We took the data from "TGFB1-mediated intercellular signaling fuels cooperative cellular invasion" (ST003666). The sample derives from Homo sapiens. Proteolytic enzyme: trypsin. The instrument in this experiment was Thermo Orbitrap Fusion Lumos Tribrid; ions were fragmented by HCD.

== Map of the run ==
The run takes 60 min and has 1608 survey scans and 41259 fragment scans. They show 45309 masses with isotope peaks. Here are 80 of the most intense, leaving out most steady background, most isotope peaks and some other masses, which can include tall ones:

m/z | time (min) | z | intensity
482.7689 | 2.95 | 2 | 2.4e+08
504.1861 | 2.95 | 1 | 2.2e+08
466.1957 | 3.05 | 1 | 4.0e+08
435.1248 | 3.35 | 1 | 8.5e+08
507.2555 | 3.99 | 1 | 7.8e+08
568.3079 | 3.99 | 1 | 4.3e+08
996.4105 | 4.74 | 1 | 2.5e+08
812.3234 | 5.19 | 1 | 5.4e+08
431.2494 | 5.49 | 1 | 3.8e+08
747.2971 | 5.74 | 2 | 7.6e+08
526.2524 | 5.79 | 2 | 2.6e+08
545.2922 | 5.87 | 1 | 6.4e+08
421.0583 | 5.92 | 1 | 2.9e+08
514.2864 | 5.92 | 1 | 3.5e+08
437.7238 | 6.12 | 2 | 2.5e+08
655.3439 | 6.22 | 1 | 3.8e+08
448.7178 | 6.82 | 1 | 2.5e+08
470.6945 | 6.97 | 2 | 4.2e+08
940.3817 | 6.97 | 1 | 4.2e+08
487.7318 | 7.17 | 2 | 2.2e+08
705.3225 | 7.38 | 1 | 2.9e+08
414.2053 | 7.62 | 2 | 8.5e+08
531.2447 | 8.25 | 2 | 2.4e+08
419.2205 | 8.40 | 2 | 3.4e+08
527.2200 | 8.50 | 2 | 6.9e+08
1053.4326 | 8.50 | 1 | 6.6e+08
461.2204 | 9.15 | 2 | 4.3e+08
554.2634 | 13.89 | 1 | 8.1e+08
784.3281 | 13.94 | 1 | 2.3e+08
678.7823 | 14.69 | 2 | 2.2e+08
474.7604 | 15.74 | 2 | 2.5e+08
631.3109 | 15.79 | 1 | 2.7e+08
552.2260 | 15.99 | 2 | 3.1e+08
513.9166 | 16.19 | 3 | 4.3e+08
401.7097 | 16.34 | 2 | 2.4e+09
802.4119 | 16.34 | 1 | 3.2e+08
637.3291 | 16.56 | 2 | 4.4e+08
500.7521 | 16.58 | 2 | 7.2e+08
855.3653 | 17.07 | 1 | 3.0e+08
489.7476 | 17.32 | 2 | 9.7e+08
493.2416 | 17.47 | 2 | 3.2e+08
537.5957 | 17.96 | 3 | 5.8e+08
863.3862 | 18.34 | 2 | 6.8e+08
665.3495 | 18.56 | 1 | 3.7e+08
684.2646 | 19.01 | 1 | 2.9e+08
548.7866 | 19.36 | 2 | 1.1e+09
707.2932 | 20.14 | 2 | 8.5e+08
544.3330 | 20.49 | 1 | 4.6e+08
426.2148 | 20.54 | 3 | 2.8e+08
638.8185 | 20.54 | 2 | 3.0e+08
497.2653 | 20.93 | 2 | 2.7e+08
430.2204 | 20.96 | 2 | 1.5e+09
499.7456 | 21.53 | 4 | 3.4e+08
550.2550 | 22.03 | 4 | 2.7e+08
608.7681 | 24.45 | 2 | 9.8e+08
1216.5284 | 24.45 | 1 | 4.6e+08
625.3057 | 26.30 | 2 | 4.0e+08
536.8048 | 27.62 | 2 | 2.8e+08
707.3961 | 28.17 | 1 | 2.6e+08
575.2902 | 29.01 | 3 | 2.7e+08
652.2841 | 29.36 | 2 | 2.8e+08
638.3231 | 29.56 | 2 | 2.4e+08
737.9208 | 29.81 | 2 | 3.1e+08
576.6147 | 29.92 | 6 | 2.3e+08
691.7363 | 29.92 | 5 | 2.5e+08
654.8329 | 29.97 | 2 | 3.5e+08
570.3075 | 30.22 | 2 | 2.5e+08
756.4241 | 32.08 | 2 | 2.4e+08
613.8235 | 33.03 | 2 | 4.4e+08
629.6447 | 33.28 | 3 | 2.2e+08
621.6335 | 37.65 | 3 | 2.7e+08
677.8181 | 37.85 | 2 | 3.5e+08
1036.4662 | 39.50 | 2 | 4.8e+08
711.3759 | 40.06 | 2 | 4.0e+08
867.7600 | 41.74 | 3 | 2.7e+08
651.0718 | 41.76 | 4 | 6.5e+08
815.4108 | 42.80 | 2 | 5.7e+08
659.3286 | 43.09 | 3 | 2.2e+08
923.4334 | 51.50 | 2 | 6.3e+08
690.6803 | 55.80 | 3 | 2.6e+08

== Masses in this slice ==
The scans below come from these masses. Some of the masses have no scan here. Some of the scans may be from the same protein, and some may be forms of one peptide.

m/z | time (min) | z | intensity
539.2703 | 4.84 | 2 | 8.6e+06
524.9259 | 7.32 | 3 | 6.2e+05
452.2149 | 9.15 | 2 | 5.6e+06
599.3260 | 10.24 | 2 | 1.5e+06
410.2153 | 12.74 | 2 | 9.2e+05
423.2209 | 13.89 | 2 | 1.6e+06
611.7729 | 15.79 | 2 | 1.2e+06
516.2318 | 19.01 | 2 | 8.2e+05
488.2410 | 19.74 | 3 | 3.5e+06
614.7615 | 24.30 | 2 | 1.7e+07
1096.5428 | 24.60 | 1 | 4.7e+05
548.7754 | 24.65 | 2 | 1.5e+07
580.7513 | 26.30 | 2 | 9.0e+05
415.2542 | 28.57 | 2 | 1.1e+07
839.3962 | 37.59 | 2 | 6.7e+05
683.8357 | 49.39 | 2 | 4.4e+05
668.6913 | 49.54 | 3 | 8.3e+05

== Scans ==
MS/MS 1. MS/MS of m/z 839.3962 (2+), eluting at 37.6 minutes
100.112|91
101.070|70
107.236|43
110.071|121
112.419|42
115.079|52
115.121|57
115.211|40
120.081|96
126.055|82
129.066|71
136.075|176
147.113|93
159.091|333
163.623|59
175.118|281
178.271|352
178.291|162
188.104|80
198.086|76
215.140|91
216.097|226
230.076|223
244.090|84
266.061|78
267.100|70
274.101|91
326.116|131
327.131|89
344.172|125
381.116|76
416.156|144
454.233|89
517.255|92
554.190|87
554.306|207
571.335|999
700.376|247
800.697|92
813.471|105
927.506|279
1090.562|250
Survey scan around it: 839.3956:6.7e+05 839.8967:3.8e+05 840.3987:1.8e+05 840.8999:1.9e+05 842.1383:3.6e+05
Putative peptide: NTDGAEYNIEPLWR - 0.99
Source protein: Disintegrin and metalloproteinase domain-containing protein 17 (ADAM17, P78536)
Ions assigned: int(GA-CO) (101.070) | int(GA) (129.066) | imm(Y) (136.075) | imm(W) (159.091) | y1+ (175.118) | a2+ (188.104) | b2-H2O+ (198.086) | b2+ (216.097) | int(DGA) (244.090) | int(TDG) (274.101) | y2-NH3+ (344.172) | y4-NH3+ (554.306) | y4+ (571.335) | y5+ (700.376) | y6+ (813.471) | y7+ (927.506) | y8+ (1090.562)

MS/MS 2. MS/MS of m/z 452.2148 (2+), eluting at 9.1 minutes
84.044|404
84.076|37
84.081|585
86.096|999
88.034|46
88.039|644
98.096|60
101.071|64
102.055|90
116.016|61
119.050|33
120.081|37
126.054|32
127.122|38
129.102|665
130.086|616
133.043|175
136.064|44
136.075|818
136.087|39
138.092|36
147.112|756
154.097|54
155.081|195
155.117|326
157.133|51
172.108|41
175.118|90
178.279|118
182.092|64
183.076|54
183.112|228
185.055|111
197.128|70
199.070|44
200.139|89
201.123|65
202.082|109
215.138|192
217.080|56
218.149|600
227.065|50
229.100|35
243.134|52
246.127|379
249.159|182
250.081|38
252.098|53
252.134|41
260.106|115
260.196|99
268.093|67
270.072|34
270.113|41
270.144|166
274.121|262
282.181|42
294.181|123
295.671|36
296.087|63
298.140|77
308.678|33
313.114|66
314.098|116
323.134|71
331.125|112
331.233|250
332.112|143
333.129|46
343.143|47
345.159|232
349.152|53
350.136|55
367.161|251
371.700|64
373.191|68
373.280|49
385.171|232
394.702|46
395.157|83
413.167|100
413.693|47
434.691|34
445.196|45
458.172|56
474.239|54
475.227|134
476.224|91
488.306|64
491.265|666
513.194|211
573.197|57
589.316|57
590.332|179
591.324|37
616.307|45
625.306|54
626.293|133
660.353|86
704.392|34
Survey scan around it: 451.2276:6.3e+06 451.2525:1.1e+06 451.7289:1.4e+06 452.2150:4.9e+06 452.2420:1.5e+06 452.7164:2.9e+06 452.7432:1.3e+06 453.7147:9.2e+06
Putative peptide: DD(-18.01)TVC(+57.02)LAK - 0.40; or D(-18.01)DTVC(+57.02)LAK - 0.25; or DDT(-18.01)VC(+57.02)LAK - 0.20
Source protein: Serotransferrin (TF, P02787)
Ions assigned (best match): imm(K-NH3) (84.081) | imm(L/I) (86.096) | a1+ (88.039) | y1-H2O+ (129.102) | y1-NH3+ (130.086) | imm(C(cam)) (133.043) | y1+ (147.112) | a2+ (185.055) | y2-H2O+ (200.139) | y2-NH3+ (201.123) | y2+ (218.149) | y5++ (295.671) | b3-H2O+ (296.087) | int(D(-18.01)TV) (298.140) | b3+ (314.098) | y3+ (331.233) | int(C(+57.02)LA) (345.159) | int(VC(+57.02)L) (373.191) | a4+ (385.171) | y7++ (394.702) | b4-H2O+ (395.157) | b4+ (413.167) | int(D(-18.01)TVC(+57.02)) (458.172) | y4-NH3+ (474.239) | y4+ (491.265) | b5+ (573.197) | y5+ (590.332)

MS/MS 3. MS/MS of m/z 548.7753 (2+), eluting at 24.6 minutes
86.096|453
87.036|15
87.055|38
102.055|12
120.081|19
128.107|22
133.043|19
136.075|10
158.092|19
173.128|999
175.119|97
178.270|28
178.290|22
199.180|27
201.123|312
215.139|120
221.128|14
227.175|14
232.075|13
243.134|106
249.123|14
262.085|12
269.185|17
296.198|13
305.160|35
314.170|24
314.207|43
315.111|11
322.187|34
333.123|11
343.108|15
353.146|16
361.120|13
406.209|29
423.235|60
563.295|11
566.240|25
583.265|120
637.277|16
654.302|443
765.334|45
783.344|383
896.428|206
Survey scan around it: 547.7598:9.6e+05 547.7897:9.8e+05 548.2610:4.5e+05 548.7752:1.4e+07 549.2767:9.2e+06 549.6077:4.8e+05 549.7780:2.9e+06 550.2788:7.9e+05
Putative peptide: SLLEAC(+57.02)TFR - 0.99
Source protein: Serotransferrin (TF, P02787)
Ions assigned: imm(L/I) (86.096) | imm(E) (102.055) | imm(F) (120.081) | imm(C(cam)) (133.043) | y1-NH3+ (158.092) | a2+ (173.128) | y1+ (175.119) | int(LL-CO) (199.180) | b2+ (201.123) | int(LE-CO) (215.139) | int(TF-CO) (221.128) | int(LL) (227.175) | int(AC(+57.02)) (232.075) | int(LE) (243.134) | int(TF) (249.123) | int(C(+57.02)T) (262.085) | b3-H2O+ (296.198) | y2-NH3+ (305.160) | int(LEA) (314.170) | b3+ (314.207) | int(AC(+57.02)T-H2O) (315.111) | y2+ (322.187) | int(AC(+57.02)T) (333.123) | int(EAC(+57.02)-H2O) (343.108) | int(EAC(+57.02)) (361.120) | y3-NH3+ (406.209) | y3+ (423.235) | y4-NH3+ (566.240) | y4+ (583.265) | y5-NH3+ (637.277) | y5+ (654.302) | y6-H2O+ (765.334) | y6+ (783.344) | y7+ (896.428)

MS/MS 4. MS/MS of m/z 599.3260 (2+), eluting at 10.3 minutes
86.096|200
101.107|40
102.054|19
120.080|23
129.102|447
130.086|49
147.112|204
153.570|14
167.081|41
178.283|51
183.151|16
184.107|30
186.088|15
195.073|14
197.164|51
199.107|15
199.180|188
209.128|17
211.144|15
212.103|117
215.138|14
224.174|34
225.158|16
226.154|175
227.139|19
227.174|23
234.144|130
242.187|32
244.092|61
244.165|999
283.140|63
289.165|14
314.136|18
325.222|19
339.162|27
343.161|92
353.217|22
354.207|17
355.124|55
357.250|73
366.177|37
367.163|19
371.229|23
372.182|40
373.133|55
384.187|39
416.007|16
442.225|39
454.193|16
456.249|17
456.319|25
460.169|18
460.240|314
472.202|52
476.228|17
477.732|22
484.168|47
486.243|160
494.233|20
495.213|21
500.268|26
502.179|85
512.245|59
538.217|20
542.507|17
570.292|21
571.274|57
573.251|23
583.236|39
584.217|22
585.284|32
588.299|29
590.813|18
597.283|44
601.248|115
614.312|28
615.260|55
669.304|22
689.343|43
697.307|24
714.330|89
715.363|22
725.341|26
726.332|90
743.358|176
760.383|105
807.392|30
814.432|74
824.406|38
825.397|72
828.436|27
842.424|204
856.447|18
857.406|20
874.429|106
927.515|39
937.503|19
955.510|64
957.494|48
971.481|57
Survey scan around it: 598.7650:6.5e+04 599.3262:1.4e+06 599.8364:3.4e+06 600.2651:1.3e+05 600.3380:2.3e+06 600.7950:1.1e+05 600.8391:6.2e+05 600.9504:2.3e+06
Putative peptide: LIPNATQPESK - 0.99
Source protein: 14-3-3 protein beta/alpha (YWHAB, P31946)
Ions assigned: imm(L/I) (86.096) | imm(K) (101.107) | imm(E) (102.054) | y1-H2O+ (129.102) | y1-NH3+ (130.086) | y1+ (147.112) | a2+ (199.180) | b2+ (227.174) | y2+ (234.144) | int(PNA) (283.140) | int(PES) (314.136) | y7-NH3++ (372.182) | int(PNAT) (384.187) | y4-H2O+ (442.225) | y4+ (460.240) | y9-NH3++ (477.732) | y9++ (486.243) | int(PNATQ) (512.245) | y5-H2O+ (570.292) | y5-NH3+ (571.274) | y5+ (588.299) | precursor-NH3++ (590.813) | y6+ (689.343) | y7-NH3+ (743.358) | y7+ (760.383) | y8-NH3+ (857.406) | y8+ (874.429) | y9+ (971.481)

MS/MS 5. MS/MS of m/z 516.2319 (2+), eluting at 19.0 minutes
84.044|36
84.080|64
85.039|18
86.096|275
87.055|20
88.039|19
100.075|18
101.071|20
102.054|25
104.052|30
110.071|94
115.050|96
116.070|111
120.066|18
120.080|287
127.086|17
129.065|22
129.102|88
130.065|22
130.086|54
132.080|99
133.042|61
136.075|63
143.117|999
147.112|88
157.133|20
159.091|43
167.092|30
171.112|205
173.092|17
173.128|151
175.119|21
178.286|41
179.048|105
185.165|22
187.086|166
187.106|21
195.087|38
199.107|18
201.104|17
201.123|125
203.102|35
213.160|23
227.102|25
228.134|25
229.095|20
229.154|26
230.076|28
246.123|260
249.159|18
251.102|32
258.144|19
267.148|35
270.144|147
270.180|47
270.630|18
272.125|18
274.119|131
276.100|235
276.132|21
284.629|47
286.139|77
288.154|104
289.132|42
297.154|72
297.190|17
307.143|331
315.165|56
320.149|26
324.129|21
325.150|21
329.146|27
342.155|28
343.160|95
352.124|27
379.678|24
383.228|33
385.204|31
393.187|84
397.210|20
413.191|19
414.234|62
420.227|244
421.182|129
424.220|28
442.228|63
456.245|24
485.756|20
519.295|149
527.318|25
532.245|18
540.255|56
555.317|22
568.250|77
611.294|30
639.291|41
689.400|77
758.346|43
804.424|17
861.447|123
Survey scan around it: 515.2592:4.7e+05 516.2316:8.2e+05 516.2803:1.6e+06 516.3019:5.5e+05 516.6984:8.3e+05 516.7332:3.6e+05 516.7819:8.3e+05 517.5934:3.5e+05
Putative peptide: no confident match

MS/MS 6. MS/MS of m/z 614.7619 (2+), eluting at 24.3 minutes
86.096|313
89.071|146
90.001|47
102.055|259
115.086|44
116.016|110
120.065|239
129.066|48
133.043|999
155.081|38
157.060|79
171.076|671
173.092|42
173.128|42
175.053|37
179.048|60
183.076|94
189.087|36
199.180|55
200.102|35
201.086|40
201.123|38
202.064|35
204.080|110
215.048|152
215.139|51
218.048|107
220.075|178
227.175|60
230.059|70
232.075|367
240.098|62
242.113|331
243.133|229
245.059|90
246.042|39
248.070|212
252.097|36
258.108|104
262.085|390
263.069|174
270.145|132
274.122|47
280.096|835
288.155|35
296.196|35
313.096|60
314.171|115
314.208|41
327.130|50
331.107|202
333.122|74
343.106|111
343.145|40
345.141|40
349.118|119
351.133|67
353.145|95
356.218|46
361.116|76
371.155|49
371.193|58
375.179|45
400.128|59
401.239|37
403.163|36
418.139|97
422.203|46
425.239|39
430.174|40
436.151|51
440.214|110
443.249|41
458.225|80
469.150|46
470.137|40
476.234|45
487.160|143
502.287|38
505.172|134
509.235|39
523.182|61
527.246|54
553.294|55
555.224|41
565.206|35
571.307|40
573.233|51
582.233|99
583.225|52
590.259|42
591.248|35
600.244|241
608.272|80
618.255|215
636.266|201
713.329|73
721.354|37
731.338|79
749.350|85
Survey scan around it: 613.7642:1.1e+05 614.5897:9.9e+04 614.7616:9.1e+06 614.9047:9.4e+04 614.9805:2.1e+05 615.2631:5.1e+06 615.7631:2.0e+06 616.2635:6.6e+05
Putative peptide: C(+57.02)STSSLLEAC(+57.02)T - 0.99
Source protein: Serotransferrin (TF, P02787)
Ions assigned: imm(L/I) (86.096) | y1-H2O+ (102.055) | y1+ (120.065) | a1+ (133.043) | int(ST-H2O) (171.076) | int(EA-CO) (173.092) | int(SL-CO) (173.128) | int(EA-H2O) (183.076) | int(ST) (189.087) | int(LL-CO) (199.180) | int(EA) (201.086) | int(SL) (201.123) | int(AC(+57.02)-CO) (204.080) | int(LE-CO) (215.139) | a2+ (220.075) | int(LL) (227.175) | b2-H2O+ (230.059) | int(AC(+57.02)) (232.075) | int(LE) (243.133) | b2+ (248.070) | y2-H2O+ (262.085) | int(SSL-H2O) (270.145) | y2+ (280.096) | int(SSL) (288.155) | int(SLL-H2O) (296.196) | int(LEA) (314.171) | int(SLL) (314.208) | b3-H2O+ (331.107) | y3-H2O+ (333.122) | int(EAC(+57.02)-H2O) (343.106) | b3+ (349.118) | y3+ (351.133) | int(LLE) (356.218) | int(EAC(+57.02)) (361.116) | int(SSLL) (401.239) | b4-H2O+ (418.139) | b4+ (436.151) | int(SLLE) (443.249) | b5-H2O+ (505.172) | b5+ (523.182) | a6+ (608.272) | b6-H2O+ (618.255) | b6+ (636.266) | a7+ (721.354) | b7-H2O+ (731.338) | b7+ (749.350)

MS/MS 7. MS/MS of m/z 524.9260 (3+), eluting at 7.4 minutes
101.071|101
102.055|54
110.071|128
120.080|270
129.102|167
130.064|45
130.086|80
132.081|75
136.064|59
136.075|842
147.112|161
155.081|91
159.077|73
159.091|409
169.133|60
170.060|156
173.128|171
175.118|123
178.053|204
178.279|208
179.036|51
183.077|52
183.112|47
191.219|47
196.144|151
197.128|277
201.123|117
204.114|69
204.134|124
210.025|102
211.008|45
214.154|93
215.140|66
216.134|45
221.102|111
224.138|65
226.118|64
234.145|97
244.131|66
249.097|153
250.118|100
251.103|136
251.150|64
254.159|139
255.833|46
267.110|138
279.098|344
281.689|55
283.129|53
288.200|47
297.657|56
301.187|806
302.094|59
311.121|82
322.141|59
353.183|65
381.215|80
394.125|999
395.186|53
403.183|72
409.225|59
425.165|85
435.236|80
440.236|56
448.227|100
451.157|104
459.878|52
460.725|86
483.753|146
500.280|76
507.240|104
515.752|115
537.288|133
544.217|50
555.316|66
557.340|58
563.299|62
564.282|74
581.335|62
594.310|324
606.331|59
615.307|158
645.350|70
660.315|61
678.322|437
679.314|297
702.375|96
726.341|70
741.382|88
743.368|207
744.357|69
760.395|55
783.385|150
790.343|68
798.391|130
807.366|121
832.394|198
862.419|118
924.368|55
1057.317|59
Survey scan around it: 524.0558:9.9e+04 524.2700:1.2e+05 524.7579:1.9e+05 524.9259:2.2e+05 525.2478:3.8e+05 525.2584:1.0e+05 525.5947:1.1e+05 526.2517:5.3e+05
Putative peptide: PRPPDDPGFGPHQR - 0.99
Source protein: Disintegrin and metalloproteinase domain-containing protein 17 (ADAM17, P78536)
Ions assigned: imm(Q) (101.071) | imm(H) (110.071) | imm(F) (120.080) | y1+ (175.118) | b2+ (254.159) | y5++ (297.657) | y3+ (440.236) | y8++ (448.227) | y4+ (537.288) | b5+ (563.299) | y5+ (594.310) | y12++ (660.315) | b6+ (678.322) | y6+ (741.382) | y7+ (798.391) | b8+ (832.394)

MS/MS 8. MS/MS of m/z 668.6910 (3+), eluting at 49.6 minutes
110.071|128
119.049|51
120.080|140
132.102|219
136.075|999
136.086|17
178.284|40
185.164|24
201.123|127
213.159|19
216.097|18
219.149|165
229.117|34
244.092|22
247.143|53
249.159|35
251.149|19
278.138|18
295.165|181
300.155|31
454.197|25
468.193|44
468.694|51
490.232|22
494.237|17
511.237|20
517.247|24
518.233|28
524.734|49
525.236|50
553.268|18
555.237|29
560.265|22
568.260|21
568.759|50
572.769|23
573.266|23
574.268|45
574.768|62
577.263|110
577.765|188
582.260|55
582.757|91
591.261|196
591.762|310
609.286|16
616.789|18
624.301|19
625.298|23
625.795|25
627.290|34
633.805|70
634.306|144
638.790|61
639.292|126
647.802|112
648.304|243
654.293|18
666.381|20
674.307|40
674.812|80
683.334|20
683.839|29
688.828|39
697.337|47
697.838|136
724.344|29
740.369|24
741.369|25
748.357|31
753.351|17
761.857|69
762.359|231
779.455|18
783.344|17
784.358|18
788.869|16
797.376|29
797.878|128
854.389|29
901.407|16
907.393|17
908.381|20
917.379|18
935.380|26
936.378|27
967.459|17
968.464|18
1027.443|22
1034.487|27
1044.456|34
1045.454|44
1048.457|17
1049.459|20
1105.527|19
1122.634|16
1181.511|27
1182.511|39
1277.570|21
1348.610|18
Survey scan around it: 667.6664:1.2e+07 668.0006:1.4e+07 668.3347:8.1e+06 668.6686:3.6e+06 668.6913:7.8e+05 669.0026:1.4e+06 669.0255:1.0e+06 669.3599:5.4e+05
Putative peptide: DLQTSTHVETLLTFSALK - 0.60
Source protein: Disintegrin and metalloproteinase domain-containing protein 17 (ADAM17, P78536), if the peptide is right
Ions assigned: imm(H) (110.071) | imm(F) (120.080) | a2+ (201.123) | b2+ (229.117) | y6+ (666.381) | y7+ (779.455) | y10+ (1122.634)

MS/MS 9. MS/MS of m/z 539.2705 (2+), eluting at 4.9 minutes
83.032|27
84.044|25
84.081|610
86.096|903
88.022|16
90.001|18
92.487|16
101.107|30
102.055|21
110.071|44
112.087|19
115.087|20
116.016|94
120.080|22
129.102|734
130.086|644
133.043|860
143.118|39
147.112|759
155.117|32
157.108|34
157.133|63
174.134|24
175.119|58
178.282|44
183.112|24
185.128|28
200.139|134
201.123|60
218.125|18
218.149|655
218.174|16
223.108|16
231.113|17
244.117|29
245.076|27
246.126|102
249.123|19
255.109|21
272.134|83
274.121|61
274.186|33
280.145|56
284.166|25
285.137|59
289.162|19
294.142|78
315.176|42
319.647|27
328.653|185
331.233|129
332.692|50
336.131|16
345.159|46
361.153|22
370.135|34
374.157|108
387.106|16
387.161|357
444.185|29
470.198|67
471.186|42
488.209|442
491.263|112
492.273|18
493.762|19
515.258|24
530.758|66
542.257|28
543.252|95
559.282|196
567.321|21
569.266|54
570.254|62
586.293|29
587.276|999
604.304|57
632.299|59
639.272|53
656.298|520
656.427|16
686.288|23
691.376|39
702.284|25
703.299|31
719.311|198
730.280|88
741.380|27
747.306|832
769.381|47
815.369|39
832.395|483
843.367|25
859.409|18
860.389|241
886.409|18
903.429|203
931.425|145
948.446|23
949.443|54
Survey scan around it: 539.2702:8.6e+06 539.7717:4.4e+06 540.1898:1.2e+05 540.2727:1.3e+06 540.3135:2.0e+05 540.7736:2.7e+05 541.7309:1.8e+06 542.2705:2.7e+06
Putative peptide: RDDTVC(+57.02)LAK - 0.99
Source protein: Serotransferrin (TF, P02787)
Ions assigned: imm(K-NH3) (84.081) | imm(L/I) (86.096) | imm(K) (101.107) | imm(R-NH3) (112.087) | y1-H2O+ (129.102) | y1-NH3+ (130.086) | imm(C(cam)) (133.043) | y1+ (147.112) | int(LA-CO) (157.133) | int(LA) (185.128) | y2-H2O+ (200.139) | y2-NH3+ (201.123) | y2+ (218.149) | int(C(+57.02)L-CO) (246.126) | b2-NH3+ (255.109) | b2+ (272.134) | int(C(+57.02)L) (274.121) | b5-H2O++ (285.137) | b5++ (294.142) | y3+ (331.233) | int(C(+57.02)LA) (345.159) | int(TVC(+57.02)) (361.153) | b3-NH3+ (370.135) | b6++ (374.157) | b3+ (387.161) | b4-H2O+ (470.198) | b4-NH3+ (471.186) | b4+ (488.209) | y4+ (491.263) | precursor-NH3++ (530.758) | a5+ (559.282) | b5-H2O+ (569.266) | b5-NH3+ (570.254) | b5+ (587.276) | y6+ (691.376) | a6+ (719.311) | b6-NH3+ (730.280) | b6+ (747.306) | a7+ (832.395) | b7-NH3+ (843.367) | b7+ (860.389) | y8-H2O+ (903.429) | b8+ (931.425)

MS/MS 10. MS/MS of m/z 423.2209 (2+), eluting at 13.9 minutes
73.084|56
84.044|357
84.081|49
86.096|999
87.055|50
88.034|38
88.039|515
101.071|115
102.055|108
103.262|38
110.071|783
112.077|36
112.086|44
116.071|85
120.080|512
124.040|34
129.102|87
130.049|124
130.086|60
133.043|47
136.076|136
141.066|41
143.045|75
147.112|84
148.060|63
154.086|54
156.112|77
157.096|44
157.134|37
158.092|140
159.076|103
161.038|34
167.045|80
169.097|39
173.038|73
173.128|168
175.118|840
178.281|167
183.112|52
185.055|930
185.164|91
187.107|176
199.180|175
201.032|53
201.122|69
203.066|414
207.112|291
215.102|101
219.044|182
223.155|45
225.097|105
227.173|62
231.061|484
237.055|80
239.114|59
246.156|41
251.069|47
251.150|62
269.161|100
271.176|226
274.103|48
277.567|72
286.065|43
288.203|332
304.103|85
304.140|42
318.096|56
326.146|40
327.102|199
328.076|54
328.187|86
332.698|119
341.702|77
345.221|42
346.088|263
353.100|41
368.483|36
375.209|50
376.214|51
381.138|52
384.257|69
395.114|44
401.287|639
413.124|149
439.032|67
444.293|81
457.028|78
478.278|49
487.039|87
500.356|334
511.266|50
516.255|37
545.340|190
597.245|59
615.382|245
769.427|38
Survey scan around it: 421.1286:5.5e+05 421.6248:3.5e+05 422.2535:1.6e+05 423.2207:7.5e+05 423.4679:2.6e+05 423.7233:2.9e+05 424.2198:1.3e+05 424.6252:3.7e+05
Putative peptide: DDDVIIR - 0.98
Source protein: Disintegrin and metalloproteinase domain-containing protein 17 (ADAM17, P78536)
Ions assigned: imm(L/I) (86.096) | a1+ (88.039) | imm(R-NH3) (112.086) | y1-NH3+ (158.092) | y1+ (175.118) | a2+ (203.066) | b2+ (231.061) | y2-NH3+ (271.176) | y2+ (288.203) | a3+ (318.096) | b3-H2O+ (328.076) | int(DVI) (328.187) | b3+ (346.088) | y3-NH3+ (384.257) | y3+ (401.287) | y4+ (500.356) | y5+ (615.382)
Likely interfering peptide: DC(+57.02)HLAQVPSHTVVAR, 4+, precursor 423.22. Ions: y2+ (246.156) | b3+ (413.124) | y4+ (444.293) | y5+ (545.340) | b5+ (597.245) | y7+ (769.427)

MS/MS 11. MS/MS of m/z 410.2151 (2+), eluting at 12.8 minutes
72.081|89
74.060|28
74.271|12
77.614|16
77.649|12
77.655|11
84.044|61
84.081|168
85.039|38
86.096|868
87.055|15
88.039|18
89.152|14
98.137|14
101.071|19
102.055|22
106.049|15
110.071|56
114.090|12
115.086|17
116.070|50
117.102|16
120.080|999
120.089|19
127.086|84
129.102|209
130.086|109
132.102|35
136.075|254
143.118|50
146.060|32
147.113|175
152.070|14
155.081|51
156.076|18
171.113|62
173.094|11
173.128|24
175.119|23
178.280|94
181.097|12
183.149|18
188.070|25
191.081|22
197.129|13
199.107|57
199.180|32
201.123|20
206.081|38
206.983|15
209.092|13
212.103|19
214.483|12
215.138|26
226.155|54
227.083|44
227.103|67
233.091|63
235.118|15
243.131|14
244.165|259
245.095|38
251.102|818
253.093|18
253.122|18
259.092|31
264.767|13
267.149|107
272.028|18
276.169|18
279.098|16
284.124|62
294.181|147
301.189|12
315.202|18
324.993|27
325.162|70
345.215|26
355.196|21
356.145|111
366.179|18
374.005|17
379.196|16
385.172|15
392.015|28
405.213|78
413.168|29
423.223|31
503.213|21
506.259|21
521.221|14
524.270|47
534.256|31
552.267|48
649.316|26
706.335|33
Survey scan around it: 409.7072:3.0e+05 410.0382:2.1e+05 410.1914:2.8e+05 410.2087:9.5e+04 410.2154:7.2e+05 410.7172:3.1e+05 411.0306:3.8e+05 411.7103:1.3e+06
Putative peptide: VAPEEFK - 0.95
Source protein: Cysteine-rich hydrophobic domain-containing protein 2 (CHIC2, Q9UKJ5) (or a close relative)
Ions assigned: imm(V) (72.081) | imm(E-H2O) (84.044) | imm(K-NH3) (84.081) | imm(E) (102.055) | imm(F) (120.080) | y1-H2O+ (129.102) | y1-NH3+ (130.086) | a2+ (143.118) | y1+ (147.113) | b2+ (171.113) | y2-H2O+ (276.169) | y2+ (294.181) | y5++ (325.162) | int(PEE) (356.145) | b4-H2O+ (379.196) | y3-H2O+ (405.213) | y3+ (423.223) | int(PEEF) (503.213) | y4-H2O+ (534.256) | y4+ (552.267) | y5+ (649.316)

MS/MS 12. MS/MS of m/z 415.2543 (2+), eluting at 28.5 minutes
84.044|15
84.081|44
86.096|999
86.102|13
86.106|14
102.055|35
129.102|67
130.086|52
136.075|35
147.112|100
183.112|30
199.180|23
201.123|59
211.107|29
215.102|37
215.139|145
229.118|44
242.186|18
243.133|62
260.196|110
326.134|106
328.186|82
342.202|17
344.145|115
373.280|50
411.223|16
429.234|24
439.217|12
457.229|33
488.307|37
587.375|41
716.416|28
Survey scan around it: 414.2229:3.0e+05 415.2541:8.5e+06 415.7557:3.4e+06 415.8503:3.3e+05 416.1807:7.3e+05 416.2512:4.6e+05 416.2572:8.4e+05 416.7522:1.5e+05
Putative peptide: EVIDLLK - 0.70; or EIVDIIK - 0.05
Ions assigned (best match): imm(E-H2O) (84.044) | imm(K-NH3) (84.081) | imm(L/I) (86.096) | a1+ (102.055) | y1-H2O+ (129.102) | y1-NH3+ (130.086) | y1+ (147.112) | a2+ (201.123) | b2-H2O+ (211.107) | b2+ (229.118) | y2-H2O+ (242.186) | y2+ (260.196) | int(VID) (328.186) | b3+ (342.202) | y3+ (373.280) | a4+ (429.234) | b4-H2O+ (439.217) | b4+ (457.229) | y4+ (488.307)

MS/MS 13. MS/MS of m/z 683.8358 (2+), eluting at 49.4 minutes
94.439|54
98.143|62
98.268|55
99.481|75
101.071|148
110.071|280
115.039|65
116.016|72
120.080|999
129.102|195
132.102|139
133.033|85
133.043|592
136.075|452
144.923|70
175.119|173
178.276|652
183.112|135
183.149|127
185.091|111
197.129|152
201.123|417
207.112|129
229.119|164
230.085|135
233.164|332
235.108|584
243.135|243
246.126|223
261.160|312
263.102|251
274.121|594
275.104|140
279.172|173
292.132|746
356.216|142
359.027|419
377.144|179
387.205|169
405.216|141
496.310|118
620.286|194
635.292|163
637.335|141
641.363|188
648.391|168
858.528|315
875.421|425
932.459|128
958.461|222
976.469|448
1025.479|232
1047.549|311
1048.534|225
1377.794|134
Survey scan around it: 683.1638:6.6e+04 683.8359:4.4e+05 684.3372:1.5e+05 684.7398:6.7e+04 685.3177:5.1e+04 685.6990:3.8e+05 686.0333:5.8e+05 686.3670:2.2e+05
Putative peptide: DLLFRDDTVC(+57.02)L - 0.99
Source protein: Serotransferrin (TF, P02787)
Ions assigned: imm(F) (120.080) | y1+ (132.102) | imm(C(cam)) (133.043) | a2+ (201.123) | b2+ (229.119) | y2-H2O+ (274.121) | y2+ (292.132) | b7+ (875.421) | b8-H2O+ (958.461) | b8+ (976.469) | y8+ (1025.479)

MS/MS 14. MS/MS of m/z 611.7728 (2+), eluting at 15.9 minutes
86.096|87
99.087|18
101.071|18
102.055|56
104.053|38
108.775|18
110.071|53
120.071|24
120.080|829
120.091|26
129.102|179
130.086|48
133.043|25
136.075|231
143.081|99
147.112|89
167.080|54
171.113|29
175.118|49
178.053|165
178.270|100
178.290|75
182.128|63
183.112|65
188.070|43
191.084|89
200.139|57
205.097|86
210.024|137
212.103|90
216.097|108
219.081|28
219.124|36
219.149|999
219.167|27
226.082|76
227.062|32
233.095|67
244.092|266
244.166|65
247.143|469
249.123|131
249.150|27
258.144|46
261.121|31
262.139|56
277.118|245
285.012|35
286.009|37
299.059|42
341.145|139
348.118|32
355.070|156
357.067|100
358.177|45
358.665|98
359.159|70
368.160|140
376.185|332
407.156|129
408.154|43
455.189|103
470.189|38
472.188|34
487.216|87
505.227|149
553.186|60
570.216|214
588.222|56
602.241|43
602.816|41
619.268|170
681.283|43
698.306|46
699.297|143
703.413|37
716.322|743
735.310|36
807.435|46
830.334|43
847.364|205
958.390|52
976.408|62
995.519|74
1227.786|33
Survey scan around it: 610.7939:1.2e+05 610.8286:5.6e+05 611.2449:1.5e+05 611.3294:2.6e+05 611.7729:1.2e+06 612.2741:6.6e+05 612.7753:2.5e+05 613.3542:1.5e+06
Putative peptide: VFEMPNENDK - 0.99
Source protein: Vesicle-associated membrane protein-associated protein A (VAPA, Q9P0L0)
Ions assigned: imm(E) (102.055) | imm(M) (104.053) | imm(F) (120.080) | y1-H2O+ (129.102) | y1-NH3+ (130.086) | y1+ (147.112) | int(PN) (212.103) | int(NE-CO) (216.097) | a2+ (219.149) | int(NE-H2O) (226.082) | int(NE) (244.092) | b2+ (247.143) | int(FE-CO) (249.123) | y2+ (262.139) | int(FE) (277.118) | int(PNE) (341.145) | b3-H2O+ (358.177) | y6++ (358.665) | y3-NH3+ (359.159) | b3+ (376.185) | int(PNEN) (455.189) | int(EMPN) (472.188) | y4-H2O+ (487.216) | y4+ (505.227) | int(PNEND) (570.216) | y5-NH3+ (602.241) | y5+ (619.268) | y6-H2O+ (698.306) | y6-NH3+ (699.297) | y6+ (716.322) | b7-NH3+ (830.334) | b7+ (847.364) | y8-H2O+ (958.390) | y8+ (976.408)

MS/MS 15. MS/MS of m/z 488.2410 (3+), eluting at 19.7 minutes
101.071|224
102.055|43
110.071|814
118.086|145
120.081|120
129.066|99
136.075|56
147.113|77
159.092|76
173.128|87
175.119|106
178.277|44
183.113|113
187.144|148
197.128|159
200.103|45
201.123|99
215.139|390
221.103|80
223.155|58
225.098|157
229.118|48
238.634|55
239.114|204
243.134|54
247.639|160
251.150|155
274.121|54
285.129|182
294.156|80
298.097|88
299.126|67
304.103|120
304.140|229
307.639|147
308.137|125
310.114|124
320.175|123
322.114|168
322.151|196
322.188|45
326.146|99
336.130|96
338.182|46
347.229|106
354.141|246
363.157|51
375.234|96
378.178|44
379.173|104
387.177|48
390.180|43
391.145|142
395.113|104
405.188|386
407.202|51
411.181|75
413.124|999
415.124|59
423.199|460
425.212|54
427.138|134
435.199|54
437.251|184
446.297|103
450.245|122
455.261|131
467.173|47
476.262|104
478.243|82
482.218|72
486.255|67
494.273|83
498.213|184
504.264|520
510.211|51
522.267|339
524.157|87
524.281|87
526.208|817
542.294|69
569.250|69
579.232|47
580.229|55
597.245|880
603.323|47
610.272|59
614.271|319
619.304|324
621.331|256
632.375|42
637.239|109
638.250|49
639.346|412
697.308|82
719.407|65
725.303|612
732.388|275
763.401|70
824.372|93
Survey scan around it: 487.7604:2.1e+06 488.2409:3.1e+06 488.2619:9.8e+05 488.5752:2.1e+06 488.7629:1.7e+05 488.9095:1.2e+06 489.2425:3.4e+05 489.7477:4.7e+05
Putative peptide: TGGTPKVPDC(+57.02)FQR - 0.85
Source protein: E3 ubiquitin-protein ligase UBR5 (UBR5, O95071)
Ions assigned: imm(Q) (101.071) | imm(F) (120.081) | y1+ (175.119) | y5++ (363.157) | y3+ (450.245) | b6-H2O+ (524.281) | b6+ (542.294) | y4+ (610.272) | y5+ (725.303)

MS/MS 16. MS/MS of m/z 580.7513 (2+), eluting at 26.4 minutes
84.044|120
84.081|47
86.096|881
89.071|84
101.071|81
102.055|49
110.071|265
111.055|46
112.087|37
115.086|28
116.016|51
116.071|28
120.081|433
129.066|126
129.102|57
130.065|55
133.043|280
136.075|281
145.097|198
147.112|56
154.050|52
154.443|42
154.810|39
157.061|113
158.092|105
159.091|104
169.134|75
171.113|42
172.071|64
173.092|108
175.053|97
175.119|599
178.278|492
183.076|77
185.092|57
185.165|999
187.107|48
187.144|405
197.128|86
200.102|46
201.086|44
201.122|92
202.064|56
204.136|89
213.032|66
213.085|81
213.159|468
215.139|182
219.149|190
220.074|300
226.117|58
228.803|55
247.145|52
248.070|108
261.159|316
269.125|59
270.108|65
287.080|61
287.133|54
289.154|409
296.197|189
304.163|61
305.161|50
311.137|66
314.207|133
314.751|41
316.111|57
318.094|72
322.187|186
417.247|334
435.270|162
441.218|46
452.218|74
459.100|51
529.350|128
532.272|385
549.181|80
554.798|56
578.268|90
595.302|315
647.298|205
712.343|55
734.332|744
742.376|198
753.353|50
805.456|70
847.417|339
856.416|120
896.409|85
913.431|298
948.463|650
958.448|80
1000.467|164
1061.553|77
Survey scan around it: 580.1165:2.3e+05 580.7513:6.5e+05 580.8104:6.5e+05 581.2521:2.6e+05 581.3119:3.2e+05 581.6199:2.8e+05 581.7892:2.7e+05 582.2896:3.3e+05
Putative peptide: C(+57.02)SGNFC(+57.02)LFR - 0.99
Source protein: Serotransferrin (TF, P02787)
Ions assigned: imm(L/I) (86.096) | imm(R-NH3) (112.087) | imm(F) (120.081) | a1+ (133.043) | y1-NH3+ (158.092) | y1+ (175.119) | a2+ (220.074) | b2+ (248.070) | b3-H2O+ (287.080) | y2-NH3+ (305.161) | y2+ (322.187) | y3+ (435.270) | b5-NH3+ (549.181) | y4+ (595.302) | y5+ (742.376) | y6+ (856.416) | y7-NH3+ (896.409) | y7+ (913.431) | y8+ (1000.467)

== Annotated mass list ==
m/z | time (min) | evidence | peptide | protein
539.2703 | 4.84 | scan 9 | RDDTVC(+57.02)LAK | TF
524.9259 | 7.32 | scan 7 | PRPPDDPGFGPHQR | ADAM17
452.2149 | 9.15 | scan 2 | DD(-18.01)TVC(+57.02)LAK (site uncertain) | TF
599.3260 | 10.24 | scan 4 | LIPNATQPESK | YWHAB
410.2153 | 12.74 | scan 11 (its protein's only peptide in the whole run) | VAPEEFK | CHIC2 (or a close relative) (rests on one peptide)
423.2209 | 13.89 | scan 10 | DDDVIIR | ADAM17
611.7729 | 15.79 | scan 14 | VFEMPNENDK | VAPA
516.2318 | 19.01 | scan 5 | unknown | -
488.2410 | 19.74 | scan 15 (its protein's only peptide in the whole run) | TGGTPKVPDC(+57.02)FQR | UBR5 (rests on one peptide)
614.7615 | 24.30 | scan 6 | C(+57.02)STSSLLEAC(+57.02)T | TF
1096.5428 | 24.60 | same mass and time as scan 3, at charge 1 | SLLEAC(+57.02)TFR | TF
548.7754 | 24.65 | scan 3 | SLLEAC(+57.02)TFR | TF
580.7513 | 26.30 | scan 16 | C(+57.02)SGNFC(+57.02)LFR | TF
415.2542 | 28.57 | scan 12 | EVIDLLK (uncertain) | -
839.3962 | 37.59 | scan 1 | NTDGAEYNIEPLWR | ADAM17
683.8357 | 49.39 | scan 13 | DLLFRDDTVC(+57.02)L | TF
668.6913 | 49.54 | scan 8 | DLQTSTHVETLLTFSALK (uncertain) | ADAM17, if the peptide is right

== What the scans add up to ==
- Scans 1, 7 and 10: 3 peptides of Disintegrin and metalloproteinase domain-containing protein 17 (ADAM17, P78536). These scans cover residues 18-31, 133-139 and 141-154 of its 824 residues. Scan 8 may belong here too.
- Scans 2, 3, 6, 9, 13 and 16: 6 peptides of Serotransferrin (TF, P02787). These scans cover residues 634-642, 647-659 and 684-696 of its 698 residues.